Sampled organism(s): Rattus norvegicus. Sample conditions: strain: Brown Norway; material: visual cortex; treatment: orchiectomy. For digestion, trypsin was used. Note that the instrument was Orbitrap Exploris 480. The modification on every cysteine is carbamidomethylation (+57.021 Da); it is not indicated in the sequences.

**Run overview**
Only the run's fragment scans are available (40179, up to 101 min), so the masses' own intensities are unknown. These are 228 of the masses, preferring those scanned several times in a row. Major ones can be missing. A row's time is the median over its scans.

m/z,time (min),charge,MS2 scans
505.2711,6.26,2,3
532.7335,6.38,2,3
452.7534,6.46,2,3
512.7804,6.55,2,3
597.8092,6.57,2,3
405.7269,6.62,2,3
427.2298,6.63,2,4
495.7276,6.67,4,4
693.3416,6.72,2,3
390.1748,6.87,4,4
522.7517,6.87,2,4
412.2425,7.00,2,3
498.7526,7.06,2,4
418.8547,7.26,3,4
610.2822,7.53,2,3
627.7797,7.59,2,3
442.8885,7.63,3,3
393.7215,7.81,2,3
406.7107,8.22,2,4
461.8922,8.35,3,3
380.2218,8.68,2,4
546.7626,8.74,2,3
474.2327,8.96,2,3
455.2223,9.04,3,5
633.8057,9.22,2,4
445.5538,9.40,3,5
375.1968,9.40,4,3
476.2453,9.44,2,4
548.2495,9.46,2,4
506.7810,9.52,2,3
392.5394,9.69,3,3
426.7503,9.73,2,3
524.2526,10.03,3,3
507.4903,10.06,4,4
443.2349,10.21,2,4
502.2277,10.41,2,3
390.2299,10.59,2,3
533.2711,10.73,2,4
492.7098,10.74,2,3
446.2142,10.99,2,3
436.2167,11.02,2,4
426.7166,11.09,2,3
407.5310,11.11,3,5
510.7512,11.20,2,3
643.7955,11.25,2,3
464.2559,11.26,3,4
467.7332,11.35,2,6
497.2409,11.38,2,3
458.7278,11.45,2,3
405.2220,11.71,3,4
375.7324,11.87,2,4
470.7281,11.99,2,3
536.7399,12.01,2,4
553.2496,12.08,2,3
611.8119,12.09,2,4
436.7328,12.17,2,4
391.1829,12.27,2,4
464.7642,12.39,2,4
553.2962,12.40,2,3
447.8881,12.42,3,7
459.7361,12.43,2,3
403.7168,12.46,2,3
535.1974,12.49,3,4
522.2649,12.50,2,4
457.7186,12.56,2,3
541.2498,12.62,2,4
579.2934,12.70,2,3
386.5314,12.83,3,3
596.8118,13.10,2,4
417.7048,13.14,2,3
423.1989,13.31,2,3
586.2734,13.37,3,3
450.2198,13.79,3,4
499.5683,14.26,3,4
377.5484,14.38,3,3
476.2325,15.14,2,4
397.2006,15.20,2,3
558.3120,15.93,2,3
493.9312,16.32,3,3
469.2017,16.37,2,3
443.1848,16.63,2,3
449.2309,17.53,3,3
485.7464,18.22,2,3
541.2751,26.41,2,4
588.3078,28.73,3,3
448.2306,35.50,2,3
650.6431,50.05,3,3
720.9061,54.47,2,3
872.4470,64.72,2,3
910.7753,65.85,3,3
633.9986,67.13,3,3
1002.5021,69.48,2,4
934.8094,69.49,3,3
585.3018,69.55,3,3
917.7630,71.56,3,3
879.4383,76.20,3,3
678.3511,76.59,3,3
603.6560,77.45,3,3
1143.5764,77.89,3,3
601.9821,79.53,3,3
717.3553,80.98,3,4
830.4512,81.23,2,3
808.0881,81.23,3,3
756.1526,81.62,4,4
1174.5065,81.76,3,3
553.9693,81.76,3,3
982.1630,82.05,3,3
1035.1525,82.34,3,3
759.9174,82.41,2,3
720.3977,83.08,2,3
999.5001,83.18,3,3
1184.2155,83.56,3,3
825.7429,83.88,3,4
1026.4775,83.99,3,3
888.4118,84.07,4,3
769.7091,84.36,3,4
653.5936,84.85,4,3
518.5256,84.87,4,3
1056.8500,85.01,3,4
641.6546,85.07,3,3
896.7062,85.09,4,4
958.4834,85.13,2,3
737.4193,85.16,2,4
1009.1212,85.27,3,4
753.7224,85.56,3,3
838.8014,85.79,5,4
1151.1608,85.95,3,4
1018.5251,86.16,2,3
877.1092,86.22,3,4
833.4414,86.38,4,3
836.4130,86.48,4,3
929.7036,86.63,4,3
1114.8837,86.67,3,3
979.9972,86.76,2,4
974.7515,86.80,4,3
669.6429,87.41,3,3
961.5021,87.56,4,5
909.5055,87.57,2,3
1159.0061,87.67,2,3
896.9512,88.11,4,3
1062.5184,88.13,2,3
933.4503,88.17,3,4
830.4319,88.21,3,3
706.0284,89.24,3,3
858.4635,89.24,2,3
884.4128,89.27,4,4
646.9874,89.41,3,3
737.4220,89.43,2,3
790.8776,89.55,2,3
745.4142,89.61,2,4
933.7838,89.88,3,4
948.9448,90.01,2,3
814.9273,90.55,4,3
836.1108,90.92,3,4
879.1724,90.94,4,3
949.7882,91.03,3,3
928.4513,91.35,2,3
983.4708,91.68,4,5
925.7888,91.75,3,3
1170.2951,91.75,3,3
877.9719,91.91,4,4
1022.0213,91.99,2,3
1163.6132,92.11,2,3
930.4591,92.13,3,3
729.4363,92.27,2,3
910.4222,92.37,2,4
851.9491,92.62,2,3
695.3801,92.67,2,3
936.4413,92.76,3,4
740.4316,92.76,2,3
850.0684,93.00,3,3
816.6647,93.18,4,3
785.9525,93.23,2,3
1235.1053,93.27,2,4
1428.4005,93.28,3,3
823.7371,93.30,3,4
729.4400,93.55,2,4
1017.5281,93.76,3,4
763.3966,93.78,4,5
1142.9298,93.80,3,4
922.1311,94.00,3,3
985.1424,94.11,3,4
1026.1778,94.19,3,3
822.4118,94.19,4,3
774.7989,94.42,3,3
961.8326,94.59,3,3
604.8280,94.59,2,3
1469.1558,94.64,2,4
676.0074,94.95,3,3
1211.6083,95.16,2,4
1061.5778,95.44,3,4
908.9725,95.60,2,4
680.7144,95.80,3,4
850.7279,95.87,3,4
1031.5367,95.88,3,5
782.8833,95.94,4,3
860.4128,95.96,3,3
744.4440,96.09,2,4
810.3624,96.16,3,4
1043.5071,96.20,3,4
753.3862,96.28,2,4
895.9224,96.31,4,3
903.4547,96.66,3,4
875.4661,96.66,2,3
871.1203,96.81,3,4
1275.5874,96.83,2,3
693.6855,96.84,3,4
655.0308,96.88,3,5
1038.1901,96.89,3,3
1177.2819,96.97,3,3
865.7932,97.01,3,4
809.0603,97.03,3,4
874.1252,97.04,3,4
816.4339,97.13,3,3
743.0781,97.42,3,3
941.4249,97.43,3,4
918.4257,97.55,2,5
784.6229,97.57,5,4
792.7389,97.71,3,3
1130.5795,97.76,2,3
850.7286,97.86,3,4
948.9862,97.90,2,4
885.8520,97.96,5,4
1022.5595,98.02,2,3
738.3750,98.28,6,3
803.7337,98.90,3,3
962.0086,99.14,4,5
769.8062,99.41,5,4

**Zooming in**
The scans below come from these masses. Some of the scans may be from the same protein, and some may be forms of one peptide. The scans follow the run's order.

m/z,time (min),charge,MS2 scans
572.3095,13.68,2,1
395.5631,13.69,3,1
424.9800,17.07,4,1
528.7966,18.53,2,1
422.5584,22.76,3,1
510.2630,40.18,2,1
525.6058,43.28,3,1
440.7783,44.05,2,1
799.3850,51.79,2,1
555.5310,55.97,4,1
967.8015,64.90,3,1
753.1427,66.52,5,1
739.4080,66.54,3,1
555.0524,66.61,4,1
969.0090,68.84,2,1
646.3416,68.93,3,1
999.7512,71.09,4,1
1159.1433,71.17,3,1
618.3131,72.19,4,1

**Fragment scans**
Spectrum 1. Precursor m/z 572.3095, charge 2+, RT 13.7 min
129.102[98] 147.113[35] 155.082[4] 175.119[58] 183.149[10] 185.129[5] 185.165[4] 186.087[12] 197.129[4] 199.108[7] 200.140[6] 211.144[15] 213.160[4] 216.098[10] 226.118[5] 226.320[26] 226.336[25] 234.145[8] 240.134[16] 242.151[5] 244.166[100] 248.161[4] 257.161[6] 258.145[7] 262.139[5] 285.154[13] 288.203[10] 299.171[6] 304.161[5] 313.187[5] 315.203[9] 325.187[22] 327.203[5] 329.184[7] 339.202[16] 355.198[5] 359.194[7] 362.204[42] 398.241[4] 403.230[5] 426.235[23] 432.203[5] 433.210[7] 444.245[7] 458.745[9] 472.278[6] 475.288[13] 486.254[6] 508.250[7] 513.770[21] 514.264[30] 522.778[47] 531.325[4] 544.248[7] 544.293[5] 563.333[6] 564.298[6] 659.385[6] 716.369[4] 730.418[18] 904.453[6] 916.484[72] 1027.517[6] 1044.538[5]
Proposed sequence: VQGEAQKVER (prob. 0.99)
Identified fragments: 175.119 (y1) | 200.140 (a2) | 257.161 (a3) | 285.154 (b3) | 304.161 (y2) | 403.230 (y3) | 458.745 (y8^2+) | 513.770 (y9-H2O^2+) | 514.264 (y9-NH3^2+) | 522.778 (y9^2+) | 531.325 (y4) | 659.385 (y5) | 730.418 (y6) | 916.484 (y8) | 1027.517 (y9-NH3) | 1044.538 (y9)

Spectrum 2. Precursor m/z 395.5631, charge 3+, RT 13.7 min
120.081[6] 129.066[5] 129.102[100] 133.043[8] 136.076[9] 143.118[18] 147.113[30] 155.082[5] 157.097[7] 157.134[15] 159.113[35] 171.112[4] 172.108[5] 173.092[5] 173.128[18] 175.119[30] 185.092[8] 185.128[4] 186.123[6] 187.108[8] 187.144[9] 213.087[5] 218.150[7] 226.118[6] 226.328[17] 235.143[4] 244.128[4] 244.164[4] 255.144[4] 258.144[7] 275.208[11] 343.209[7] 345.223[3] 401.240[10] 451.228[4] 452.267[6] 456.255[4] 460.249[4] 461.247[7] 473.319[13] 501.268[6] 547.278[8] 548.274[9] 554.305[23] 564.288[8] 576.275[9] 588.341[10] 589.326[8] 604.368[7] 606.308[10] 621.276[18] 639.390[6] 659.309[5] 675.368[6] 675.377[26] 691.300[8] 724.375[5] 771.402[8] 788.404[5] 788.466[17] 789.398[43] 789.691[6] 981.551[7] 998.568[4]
Proposed sequence: SVRPNLQDKK (prob. 0.99)
Identified fragments: 129.102 (y1-H2O) | 147.113 (y1) | 159.113 (a2) | 172.108 (b3^2+) | 187.108 (b2) | 275.208 (y2) | 343.209 (b3) | 501.268 (y4-NH3) | 554.305 (b5) | 981.551 (y8-NH3) | 998.568 (y8)

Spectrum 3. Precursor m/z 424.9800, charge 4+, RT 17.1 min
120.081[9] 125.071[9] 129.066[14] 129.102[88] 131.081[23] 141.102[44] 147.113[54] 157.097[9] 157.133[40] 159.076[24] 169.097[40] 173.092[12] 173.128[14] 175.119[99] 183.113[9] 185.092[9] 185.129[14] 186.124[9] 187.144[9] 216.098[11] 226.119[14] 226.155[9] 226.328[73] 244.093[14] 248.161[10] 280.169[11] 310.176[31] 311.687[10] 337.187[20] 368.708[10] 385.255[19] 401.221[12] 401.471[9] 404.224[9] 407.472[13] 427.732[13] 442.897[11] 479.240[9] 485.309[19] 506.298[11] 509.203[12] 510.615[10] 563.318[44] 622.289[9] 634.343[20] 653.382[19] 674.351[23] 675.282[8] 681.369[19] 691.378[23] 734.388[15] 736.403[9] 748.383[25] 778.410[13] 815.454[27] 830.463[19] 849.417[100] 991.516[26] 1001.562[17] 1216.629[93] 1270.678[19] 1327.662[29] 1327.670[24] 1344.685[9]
Proposed sequence: APAIQPQHSHEAVRR (prob. 0.90)
Identified fragments: 141.102 (a2) | 169.097 (b2) | 175.119 (y1) | 427.732 (y7^2+) | 991.516 (y8) | 1216.629 (y10) | 1327.662 (y11-NH3) | 1344.685 (y11)

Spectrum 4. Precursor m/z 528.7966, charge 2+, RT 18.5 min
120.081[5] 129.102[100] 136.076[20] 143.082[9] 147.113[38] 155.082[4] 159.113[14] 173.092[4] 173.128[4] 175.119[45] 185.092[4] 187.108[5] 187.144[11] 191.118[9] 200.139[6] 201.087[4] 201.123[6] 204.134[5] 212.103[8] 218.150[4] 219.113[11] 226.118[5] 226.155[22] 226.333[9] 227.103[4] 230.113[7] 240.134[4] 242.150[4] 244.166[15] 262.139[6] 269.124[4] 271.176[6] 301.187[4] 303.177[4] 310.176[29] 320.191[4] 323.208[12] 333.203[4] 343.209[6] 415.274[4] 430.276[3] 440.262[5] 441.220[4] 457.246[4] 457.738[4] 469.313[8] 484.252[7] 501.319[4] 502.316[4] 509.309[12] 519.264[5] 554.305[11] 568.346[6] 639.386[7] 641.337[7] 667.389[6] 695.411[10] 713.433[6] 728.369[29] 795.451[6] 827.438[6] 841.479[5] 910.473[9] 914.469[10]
Relative to scan 2, this peptide measures about 128.09 Da lighter. Shared peaks include scan 2's b2, b3, b5 and y1.
Proposed sequence: SVRPNLQDK (prob. 0.90)
Identified fragments: 129.102 (y1-H2O) | 147.113 (y1) | 159.113 (a2) | 187.108 (b2) | 262.139 (y2) | 343.209 (b3) | 440.262 (b4) | 554.305 (b5) | 667.389 (b6) | 795.451 (b7) | 910.473 (b8)

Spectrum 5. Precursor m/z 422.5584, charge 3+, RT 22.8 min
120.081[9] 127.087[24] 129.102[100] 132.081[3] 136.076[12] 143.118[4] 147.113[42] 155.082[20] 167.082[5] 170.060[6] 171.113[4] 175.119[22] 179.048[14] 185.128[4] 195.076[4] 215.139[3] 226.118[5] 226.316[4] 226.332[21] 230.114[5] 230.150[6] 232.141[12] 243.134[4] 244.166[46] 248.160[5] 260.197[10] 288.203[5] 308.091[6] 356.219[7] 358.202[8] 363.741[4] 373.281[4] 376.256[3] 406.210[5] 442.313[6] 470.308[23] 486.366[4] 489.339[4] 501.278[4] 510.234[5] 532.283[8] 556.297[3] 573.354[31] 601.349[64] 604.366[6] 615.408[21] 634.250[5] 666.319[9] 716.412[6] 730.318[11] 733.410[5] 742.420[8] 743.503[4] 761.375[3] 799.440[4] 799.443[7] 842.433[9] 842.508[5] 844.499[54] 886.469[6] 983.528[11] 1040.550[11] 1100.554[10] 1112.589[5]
Proposed sequence: GPAGPSGPIGKDGR (prob. 0.99)
Identified fragments: 127.087 (a2) | 155.082 (b2) | 175.119 (y1) | 226.118 (b3) | 232.141 (y2) | 532.283 (y5) | 556.297 (y12^2+) | 742.420 (y7) | 799.443 (y8) | 886.469 (y9) | 983.528 (y10) | 1040.550 (y11)

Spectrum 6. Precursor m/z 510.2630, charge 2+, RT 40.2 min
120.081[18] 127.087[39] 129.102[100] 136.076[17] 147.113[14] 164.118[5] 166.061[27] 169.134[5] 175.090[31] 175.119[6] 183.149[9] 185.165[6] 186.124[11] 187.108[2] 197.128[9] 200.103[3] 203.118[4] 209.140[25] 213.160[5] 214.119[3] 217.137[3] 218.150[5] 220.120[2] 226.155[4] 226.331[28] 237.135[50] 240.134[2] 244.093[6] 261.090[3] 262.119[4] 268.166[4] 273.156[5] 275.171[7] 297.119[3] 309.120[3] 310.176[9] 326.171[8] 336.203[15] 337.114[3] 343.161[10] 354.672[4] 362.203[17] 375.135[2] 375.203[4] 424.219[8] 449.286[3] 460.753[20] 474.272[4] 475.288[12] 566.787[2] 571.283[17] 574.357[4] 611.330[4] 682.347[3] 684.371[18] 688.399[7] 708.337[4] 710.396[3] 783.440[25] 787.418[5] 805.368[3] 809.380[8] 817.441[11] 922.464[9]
Proposed sequence: AMENVLSGKA (prob. 0.90)
Identified fragments: 175.090 (a2) | 218.150 (y2) | 275.171 (y3) | 362.203 (y4) | 475.288 (y5) | 574.357 (y6) | 688.399 (y7) | 817.441 (y8)
Likely co-fragmented peptide: VHVIFNYK/2 at m/z 510.29, with 147.113 (y1) | 237.135 (b2) | 310.176 (y2) | 336.203 (b3) | 424.219 (y3) | 449.286 (b4) | 571.283 (y4) | 684.371 (y5) | 710.396 (b6) | 783.440 (y6)

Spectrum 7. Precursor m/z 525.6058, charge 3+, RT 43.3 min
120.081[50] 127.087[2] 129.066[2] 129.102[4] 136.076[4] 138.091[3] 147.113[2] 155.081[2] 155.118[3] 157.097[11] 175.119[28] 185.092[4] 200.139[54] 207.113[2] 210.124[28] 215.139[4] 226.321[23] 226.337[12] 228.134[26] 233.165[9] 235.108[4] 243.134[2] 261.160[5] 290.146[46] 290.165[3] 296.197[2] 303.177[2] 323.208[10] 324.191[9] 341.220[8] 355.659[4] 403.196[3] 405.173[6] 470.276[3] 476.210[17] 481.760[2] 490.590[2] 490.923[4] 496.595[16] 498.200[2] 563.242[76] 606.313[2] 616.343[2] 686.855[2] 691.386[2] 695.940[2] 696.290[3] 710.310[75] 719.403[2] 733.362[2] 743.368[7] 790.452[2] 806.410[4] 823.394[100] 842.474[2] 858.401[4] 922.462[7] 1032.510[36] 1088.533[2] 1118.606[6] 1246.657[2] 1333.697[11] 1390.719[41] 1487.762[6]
Proposed sequence: SPGSQGVRDFIQQR (prob. 0.99)
Identified fragments: 120.081 (imm. F) | 157.097 (a2) | 175.119 (y1) | 185.092 (b2) | 303.177 (y2) | 481.760 (y7^2+) | 496.595 (y13^3+) | 686.855 (y12-H2O^2+) | 691.386 (y5) | 806.410 (y6) | 1118.606 (y9) | 1246.657 (y10) | 1333.697 (y11) | 1390.719 (y12) | 1487.762 (y13)
Likely co-fragmented peptide: QVLFSADDR/2 at m/z 525.76, with 228.134 (b2) | 290.146 (y2) | 341.220 (b3) | 405.173 (y3) | 476.210 (y4) | 563.242 (y5) | 710.310 (y6) | 823.394 (y7) | 922.462 (y8)

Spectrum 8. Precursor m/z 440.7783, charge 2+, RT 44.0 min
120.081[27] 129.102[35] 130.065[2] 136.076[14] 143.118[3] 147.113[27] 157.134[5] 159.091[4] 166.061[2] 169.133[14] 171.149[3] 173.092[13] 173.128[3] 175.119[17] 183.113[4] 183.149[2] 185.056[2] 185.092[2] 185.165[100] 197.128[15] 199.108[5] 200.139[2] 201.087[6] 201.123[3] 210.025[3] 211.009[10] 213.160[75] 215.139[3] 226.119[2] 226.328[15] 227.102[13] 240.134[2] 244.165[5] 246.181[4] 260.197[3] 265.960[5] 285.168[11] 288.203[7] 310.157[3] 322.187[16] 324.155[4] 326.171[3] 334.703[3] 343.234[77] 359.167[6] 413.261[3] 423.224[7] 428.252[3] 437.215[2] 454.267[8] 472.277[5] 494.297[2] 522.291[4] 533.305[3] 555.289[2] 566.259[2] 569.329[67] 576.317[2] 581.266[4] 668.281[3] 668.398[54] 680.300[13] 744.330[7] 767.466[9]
Proposed sequence: LVVPEPVK (prob. 0.99)
Identified fragments: 129.102 (y1-H2O) | 147.113 (y1) | 169.133 (int(VP-CO)) | 185.165 (a2) | 197.128 (int(VP)) | 199.108 (int(PE-CO)) | 213.160 (b2) | 227.102 (int(PE)) | 246.181 (y2) | 285.168 (y5^2+) | 324.155 (int(PEP)) | 326.171 (int(VPE)) | 334.703 (y6^2+) | 343.234 (y3) | 423.224 (int(VPEP)) | 454.267 (y4-H2O) | 472.277 (y4) | 569.329 (y5) | 668.398 (y6) | 767.466 (y7)

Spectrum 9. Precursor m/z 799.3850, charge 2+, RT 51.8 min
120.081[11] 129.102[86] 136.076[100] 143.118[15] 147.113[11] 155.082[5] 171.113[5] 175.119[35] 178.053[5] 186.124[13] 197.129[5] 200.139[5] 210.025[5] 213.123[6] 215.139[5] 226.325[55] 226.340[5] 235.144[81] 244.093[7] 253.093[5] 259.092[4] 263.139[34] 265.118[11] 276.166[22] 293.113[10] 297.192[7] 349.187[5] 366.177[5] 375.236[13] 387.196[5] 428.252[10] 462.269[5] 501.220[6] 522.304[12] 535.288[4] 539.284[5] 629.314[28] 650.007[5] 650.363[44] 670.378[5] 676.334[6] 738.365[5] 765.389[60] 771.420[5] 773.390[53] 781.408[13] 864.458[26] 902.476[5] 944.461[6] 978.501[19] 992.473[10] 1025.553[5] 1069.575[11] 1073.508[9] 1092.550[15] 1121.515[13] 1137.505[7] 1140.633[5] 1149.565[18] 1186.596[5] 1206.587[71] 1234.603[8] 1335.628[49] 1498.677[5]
Proposed sequence: VYEGGNNVDQFVTR (prob. 0.99)
Identified fragments: 120.081 (imm. F) | 136.076 (imm. Y) | 175.119 (y1) | 235.144 (a2) | 244.093 (int(DQ)) | 263.139 (b2) | 265.118 (int(YE-CO)) | 276.166 (y2) | 293.113 (int(YE)) | 375.236 (y3) | 522.304 (y4) | 650.363 (y5) | 765.389 (y6) | 864.458 (y7) | 978.501 (y8) | 1092.550 (y9) | 1149.565 (y10) | 1206.587 (y11) | 1335.628 (y12)

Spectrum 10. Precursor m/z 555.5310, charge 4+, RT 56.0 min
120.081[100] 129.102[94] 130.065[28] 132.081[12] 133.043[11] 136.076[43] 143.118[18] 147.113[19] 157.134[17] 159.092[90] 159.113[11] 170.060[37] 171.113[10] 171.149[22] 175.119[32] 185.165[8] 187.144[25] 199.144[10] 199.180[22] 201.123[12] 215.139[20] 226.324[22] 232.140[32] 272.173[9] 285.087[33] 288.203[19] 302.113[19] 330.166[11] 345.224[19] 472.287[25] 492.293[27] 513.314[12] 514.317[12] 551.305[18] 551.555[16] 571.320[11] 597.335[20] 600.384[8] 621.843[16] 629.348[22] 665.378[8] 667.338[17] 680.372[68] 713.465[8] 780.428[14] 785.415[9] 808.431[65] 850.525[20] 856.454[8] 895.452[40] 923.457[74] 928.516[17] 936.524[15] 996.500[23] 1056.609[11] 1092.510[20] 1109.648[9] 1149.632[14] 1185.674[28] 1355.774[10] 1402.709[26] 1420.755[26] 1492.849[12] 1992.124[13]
Proposed sequence: no reliable match
Seems to contain ions of: GGFCNFMHLKPISR/3 at m/z 555.28, with 175.119 (y1) | 472.287 (y4) | 600.384 (y5) | 713.465 (y6) | 850.525 (y7) | 1402.709 (y11)

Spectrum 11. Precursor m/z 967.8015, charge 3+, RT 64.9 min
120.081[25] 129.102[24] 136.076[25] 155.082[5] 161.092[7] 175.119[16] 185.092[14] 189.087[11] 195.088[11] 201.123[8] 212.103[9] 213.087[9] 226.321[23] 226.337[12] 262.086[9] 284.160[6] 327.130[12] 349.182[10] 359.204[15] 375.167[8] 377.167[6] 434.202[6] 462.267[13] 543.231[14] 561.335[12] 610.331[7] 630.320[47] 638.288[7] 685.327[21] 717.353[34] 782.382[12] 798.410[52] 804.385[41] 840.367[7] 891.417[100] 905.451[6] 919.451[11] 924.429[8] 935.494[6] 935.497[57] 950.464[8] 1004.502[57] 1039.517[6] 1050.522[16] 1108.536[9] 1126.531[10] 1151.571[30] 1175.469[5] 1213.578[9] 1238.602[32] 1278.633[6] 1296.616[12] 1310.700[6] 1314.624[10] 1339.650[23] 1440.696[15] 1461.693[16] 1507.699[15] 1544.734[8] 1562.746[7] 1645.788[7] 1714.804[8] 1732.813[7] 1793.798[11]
Proposed sequence: TSPGRADLPGSSSTFTTSFISSSPSSPSR (prob. 0.99)
Identified fragments: 120.081 (imm. F) | 155.082 (int(PG)) | 161.092 (a2) | 175.119 (y1) | 185.092 (int(SP)) | 189.087 (b2) | 201.123 (int(IS)) | 359.204 (y3) | 610.331 (int(PGRADL)) | 630.320 (y6) | 685.327 (b7) | 717.353 (y7) | 798.410 (b8) | 804.385 (y8) | 891.417 (y9) | 1004.502 (y10) | 1039.517 (b11) | 1108.536 (b12-H2O) | 1151.571 (y11) | 1213.578 (b13) | 1238.602 (y12) | 1296.616 (b14-H2O) | 1314.624 (b14) | 1339.650 (y13) | 1440.696 (y14) | 1461.693 (b15) | 1544.734 (b16-H2O) | 1562.746 (b16) | 1645.788 (b17-H2O) | 1732.813 (b18-H2O)

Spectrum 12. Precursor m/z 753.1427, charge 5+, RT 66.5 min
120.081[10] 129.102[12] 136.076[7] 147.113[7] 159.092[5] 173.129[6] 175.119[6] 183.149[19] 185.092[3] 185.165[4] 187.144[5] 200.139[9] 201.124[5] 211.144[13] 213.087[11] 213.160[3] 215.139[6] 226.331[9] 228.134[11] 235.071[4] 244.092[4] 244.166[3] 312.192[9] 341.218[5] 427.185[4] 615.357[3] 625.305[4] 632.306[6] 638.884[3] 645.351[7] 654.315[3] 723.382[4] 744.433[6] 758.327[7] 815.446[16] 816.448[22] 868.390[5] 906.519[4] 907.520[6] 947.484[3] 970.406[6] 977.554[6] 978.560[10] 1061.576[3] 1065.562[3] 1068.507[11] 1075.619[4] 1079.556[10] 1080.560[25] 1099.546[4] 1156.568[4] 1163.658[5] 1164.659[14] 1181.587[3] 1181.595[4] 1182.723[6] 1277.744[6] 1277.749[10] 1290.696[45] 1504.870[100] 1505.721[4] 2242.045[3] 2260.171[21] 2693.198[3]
Proposed sequence: MPHSASFPDVDTTSSYHAQDYGSVLSLQDHESPR (prob. 0.60)
Identified fragments: 120.081 (imm. F) | 136.076 (imm. Y) | 175.119 (y1) | 625.305 (y5) | 758.327 (b7) | 868.390 (y7) | 970.406 (b9) | 1068.507 (y9) | 1181.587 (y10) | 2693.198 (y24)
Likely co-fragmented peptide: NLLSVAYKNVVGAR/2 at m/z 752.44, with 228.134 (b2) | 341.218 (b3) | 615.357 (y6) | 906.519 (y8) | 977.554 (y9) | 1163.658 (y11)

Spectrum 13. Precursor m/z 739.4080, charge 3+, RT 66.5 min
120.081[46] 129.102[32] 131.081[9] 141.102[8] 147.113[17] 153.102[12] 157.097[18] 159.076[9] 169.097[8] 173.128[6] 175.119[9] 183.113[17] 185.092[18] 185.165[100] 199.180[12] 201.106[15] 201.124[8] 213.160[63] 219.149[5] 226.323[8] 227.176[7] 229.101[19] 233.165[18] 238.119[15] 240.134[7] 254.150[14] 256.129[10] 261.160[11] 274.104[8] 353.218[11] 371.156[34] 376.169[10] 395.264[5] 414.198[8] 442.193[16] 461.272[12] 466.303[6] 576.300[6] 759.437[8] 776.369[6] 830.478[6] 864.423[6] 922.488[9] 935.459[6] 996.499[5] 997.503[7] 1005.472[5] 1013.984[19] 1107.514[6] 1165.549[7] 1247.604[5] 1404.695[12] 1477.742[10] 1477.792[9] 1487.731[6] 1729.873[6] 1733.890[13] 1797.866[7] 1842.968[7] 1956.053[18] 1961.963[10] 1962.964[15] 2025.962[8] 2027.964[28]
Proposed sequence: FLLINRKEEDQATEILQR (prob. 0.90)
Identified fragments: 120.081 (imm. F) | 175.119 (y1) | 233.165 (a2) | 261.160 (b2) | 759.437 (y6) | 830.478 (y7) | 1729.873 (y14) | 1842.968 (y15) | 1956.053 (y16)
Likely co-fragmented peptide: VIISAPSADAPMFVM(ox)GVNHEKYDNSLK/4 at m/z 738.12, with 147.113 (y1) | 213.160 (b2) | 461.272 (y4) | 576.300 (y5) | 996.499 (y8) | 1247.604 (y10)

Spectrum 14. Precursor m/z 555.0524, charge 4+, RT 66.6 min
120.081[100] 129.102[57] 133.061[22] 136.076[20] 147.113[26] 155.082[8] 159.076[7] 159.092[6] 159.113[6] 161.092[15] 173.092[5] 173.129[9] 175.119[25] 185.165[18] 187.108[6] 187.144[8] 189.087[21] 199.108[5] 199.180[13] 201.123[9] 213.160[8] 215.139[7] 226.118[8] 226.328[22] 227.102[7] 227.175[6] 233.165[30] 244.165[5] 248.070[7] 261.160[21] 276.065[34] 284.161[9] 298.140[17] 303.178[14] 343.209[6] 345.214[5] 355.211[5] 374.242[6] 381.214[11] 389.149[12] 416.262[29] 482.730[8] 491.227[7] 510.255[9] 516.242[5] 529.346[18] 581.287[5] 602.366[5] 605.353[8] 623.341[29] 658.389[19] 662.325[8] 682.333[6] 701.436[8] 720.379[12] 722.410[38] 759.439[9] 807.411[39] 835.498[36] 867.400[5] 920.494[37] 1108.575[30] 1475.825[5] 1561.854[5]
Compared with scan 13, this peptide measures about 0.98 Da heavier. Recurring here: scan 13's b2, y1 and y6.
Proposed sequence: FLLIN(deam)RKEEDQATEILQR (prob. 0.70); FLLINRKEEDQ(deam)ATEILQR (prob. 0.20)
Identified fragments (best match): 120.081 (imm. F) | 175.119 (y1) | 233.165 (a2) | 261.160 (b2) | 303.178 (y2) | 374.242 (b3) | 416.262 (y3) | 529.346 (y4) | 658.389 (y5) | 759.439 (y6)

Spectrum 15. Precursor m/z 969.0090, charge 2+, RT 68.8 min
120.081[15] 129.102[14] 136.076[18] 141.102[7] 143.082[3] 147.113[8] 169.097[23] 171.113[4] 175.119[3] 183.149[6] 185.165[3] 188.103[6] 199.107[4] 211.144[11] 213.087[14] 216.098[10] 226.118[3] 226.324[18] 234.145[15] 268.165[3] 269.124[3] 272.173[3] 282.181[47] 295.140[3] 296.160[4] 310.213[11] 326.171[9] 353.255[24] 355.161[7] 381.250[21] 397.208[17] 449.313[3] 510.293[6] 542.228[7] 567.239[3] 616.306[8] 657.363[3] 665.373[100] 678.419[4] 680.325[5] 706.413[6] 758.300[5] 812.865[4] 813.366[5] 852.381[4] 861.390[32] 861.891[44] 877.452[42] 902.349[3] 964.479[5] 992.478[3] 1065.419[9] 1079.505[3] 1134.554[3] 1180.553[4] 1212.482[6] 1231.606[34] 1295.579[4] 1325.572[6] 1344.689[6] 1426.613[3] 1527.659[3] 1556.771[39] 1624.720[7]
Proposed sequence: APLVPDIPAADPDPGPAAPR (prob. 0.99)
Identified fragments: 141.102 (a2) | 143.082 (int(AA)) | 169.097 (b2) | 175.119 (y1) | 183.149 (int(PL-CO)) | 211.144 (int(PL)) | 213.087 (int(PD)) | 226.118 (int(GPA)) | 272.173 (y2) | 282.181 (b3) | 310.213 (int(PLV)) | 326.171 (int(PDI)) | 353.255 (a4) | 355.161 (int(PAAD)) | 381.250 (b4) | 567.239 (int(PAADPD)) | 616.306 (y13^2+) | 665.373 (y7) | 678.419 (a7) | 706.413 (b7) | 877.452 (y9) | 992.478 (y10) | 1134.554 (y12) | 1231.606 (y13) | 1344.689 (y14) | 1556.771 (y16)
Likely co-fragmented peptide: NTPPTMDTDGSYFLYSK/2 at m/z 968.93, with 147.113 (y1) | 216.098 (b2) | 234.145 (y2) | 397.208 (y3) | 510.293 (y4) | 657.363 (y5) | 964.479 (y8) | 1079.505 (y9) | 1180.553 (y10) | 1295.579 (y11) | 1426.613 (y12) | 1527.659 (y13) | 1624.720 (y14)

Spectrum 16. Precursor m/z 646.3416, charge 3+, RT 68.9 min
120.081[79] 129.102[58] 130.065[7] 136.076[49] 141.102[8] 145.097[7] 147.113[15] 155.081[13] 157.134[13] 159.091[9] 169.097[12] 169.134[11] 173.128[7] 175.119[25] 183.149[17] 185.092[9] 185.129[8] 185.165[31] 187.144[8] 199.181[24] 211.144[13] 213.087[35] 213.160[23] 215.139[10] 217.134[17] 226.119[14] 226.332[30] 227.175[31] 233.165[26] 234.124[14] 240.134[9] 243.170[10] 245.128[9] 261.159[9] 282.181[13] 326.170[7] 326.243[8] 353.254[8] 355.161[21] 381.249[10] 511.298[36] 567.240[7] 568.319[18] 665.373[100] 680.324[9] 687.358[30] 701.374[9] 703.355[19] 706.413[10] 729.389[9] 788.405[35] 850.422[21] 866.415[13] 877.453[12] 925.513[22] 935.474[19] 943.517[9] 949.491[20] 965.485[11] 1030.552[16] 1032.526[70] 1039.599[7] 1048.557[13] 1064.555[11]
The same neutral mass as scan 15, at another charge and at about the same time. The peaks in common include that scan's b2, b3, b4, b7, y1, y7 and y9.
Proposed sequence: APLVPDIPAADPDPGPAAPR (prob. 0.90)
Identified fragments: 141.102 (a2) | 169.097 (b2) | 175.119 (y1) | 282.181 (b3) | 353.254 (a4) | 381.249 (b4) | 511.298 (y5) | 568.319 (y6) | 665.373 (y7) | 706.413 (b7) | 877.453 (y9)

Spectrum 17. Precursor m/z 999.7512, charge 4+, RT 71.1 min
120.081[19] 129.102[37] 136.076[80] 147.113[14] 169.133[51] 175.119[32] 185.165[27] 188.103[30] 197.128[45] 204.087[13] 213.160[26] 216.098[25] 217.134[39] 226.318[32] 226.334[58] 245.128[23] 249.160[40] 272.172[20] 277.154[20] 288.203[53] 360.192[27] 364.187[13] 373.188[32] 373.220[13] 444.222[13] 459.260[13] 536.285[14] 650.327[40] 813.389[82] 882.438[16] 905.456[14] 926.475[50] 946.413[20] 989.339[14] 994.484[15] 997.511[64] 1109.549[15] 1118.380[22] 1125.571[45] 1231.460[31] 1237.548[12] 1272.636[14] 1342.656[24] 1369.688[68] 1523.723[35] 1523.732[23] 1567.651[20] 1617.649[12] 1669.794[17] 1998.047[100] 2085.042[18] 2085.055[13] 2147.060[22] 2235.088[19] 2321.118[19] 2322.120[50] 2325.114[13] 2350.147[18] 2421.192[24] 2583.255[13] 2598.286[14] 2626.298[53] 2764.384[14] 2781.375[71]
Proposed sequence: IYSLSSNKPQRPVFSHENIQGGGEPFQALYNYTPR via the M+1 peak (prob. 0.85)
Identified fragments: 120.081 (imm. F) | 136.076 (imm. Y) | 175.119 (y1) | 249.160 (a2) | 272.172 (y2) | 277.154 (b2) | 364.187 (b3) | 373.188 (int(PFQ)) | 373.220 (y3) | 444.222 (int(PFQA)) | 459.260 (b4-H2O) | 536.285 (y4) | 650.327 (y5) | 813.389 (y6) | 926.475 (y7) | 997.511 (y8) | 1125.571 (y9) | 1272.636 (y10) | 1369.688 (y11) | 1669.794 (y15) | 2085.055 (b18) | 2626.298 (b24)

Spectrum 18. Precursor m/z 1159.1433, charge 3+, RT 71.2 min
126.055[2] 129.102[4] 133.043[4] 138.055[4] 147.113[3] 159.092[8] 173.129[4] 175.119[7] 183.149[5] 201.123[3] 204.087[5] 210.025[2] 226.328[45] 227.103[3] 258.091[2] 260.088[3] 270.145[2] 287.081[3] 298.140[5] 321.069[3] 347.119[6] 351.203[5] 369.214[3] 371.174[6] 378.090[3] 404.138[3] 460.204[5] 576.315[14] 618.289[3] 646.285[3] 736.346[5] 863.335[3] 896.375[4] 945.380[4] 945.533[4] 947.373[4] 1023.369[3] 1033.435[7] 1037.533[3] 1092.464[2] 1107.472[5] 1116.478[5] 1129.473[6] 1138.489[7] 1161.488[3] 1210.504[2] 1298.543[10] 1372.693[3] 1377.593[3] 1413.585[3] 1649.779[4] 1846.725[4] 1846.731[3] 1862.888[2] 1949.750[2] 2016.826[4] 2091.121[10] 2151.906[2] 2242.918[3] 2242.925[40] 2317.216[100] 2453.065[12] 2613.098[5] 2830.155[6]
Proposed sequence: LSSGDWGCCPIPEAVCCLDHQHCCPQGFK (prob. 0.99)
Identified fragments: 129.102 (y1-H2O) | 133.043 (imm. C(cam)) | 147.113 (y1) | 159.092 (imm. W) | 173.129 (a2) | 201.123 (b2) | 260.088 (int(SGD)) | 270.145 (b3-H2O) | 298.140 (int(PEA)) | 347.119 (int(SSGD)) | 351.203 (y3) | 371.174 (int(CPI)) | 378.090 (int(GCC)) | 404.138 (int(WGC)) | 460.204 (b5) | 576.315 (y5) | 618.289 (a6) | 646.285 (b6) | 736.346 (y6) | 863.335 (b8) | 896.375 (y7) | 1023.369 (b9) | 1033.435 (y8) | 1161.488 (y9) | 1298.543 (y10) | 1413.585 (y11) | 1846.725 (y14) | 1949.750 (b17) | 2016.826 (y16) | 2242.925 (y18) | 2453.065 (y20) | 2613.098 (y21) | 2830.155 (y23)

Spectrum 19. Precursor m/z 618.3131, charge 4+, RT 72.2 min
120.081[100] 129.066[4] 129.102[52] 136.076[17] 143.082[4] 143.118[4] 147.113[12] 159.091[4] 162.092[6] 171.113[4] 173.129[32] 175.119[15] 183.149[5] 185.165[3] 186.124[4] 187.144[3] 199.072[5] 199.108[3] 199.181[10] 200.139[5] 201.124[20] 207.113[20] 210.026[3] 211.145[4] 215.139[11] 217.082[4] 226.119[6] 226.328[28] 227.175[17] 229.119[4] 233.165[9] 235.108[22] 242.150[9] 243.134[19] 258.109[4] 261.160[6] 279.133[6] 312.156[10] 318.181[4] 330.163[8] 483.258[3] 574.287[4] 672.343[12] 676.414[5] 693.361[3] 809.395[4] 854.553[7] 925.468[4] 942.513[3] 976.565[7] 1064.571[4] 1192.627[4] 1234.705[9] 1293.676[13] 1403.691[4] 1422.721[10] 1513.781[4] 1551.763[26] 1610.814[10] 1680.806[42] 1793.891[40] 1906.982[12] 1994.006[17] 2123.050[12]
Proposed sequence: FSIESLLEEETQVRHPSQGQR (prob. 0.99)
Identified fragments: 120.081 (imm. F) | 173.129 (int(SI-CO)) | 175.119 (y1) | 199.072 (int(ES-H2O)) | 199.181 (int(LL-CO)) | 201.124 (int(SI)) | 207.113 (a2) | 215.139 (int(IE-CO)) | 217.082 (int(ES)) | 227.175 (int(LL)) | 235.108 (b2) | 243.134 (int(IE)) | 483.258 (y8^2+) | 672.343 (y6) | 809.395 (y7) | 1064.571 (y9) | 1192.627 (y10) | 1293.676 (y11) | 1422.721 (y12) | 1551.763 (y13) | 1680.806 (y14) | 1793.891 (y15) | 1906.982 (y16) | 1994.006 (y17) | 2123.050 (y18)

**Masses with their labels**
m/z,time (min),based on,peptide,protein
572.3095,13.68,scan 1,VQGEAQKVER,Iqsec1 (or a close relative)
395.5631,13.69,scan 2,SVRPNLQDKK,Sorbs2
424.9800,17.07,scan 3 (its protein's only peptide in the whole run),APAIQPQHSHEAVRR,Fam131b (rests on one peptide)
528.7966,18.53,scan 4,SVRPNLQDK,Sorbs2
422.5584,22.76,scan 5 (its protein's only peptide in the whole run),GPAGPSGPIGKDGR,Col1a2 (rests on one peptide)
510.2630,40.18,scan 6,AMENVLSGKA,Ndufa2
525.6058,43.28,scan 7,SPGSQGVRDFIQQR,Ndufa2
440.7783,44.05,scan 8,LVVPEPVK,Necab2
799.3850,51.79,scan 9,VYEGGNNVDQFVTR,Necab2
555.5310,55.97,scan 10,unknown,-
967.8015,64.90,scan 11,TSPGRADLPGSSSTFTTSFISSSPSSPSR,Sorbs2
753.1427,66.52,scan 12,MPHSASFPDVDTTSSYHAQDYGSVLSLQDHESPR (uncertain),"Sorbs2, if the peptide is right"
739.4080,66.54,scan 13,FLLINRKEEDQATEILQR,Slc2a3
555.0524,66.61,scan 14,FLLIN(deam)RKEEDQATEILQR (uncertain),Slc2a3
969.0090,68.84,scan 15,APLVPDIPAADPDPGPAAPR,Necab2
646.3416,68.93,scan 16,APLVPDIPAADPDPGPAAPR,Necab2
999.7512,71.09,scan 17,IYSLSSNKPQRPVFSHENIQGGGEPFQALYNYTPR via the M+1 peak,Sorbs2
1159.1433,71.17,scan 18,LSSGDWGCCPIPEAVCCLDHQHCCPQGFK,a variant or close relative of Grn
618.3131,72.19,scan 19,FSIESLLEEETQVRHPSQGQR,Sorbs2

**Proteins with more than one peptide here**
- Scans 2, 4, 11, 17 and 19: 5 peptides of Sorbin and SH3 domain-containing protein 2 (Sorbs2, O35413). These scans cover residues 72-81, 372-400, 644-664 and 1117-1151 of its 1196 residues. Scan 12 may belong here too.
- Scans 6 and 7: 2 peptides of NADH dehydrogenase [ubiquinone] 1 alpha subcomplex subunit 2 (Ndufa2, D3ZS58). These scans cover residues 26-39 and 89-98 of its 98 residues.
- Scans 8, 9, 15 and 16: 3 peptides of N-terminal EF-hand calcium-binding protein 2 (Necab2, F1LQY6). These scans cover residues 43-62, 157-170 and 230-237 of its 389 residues.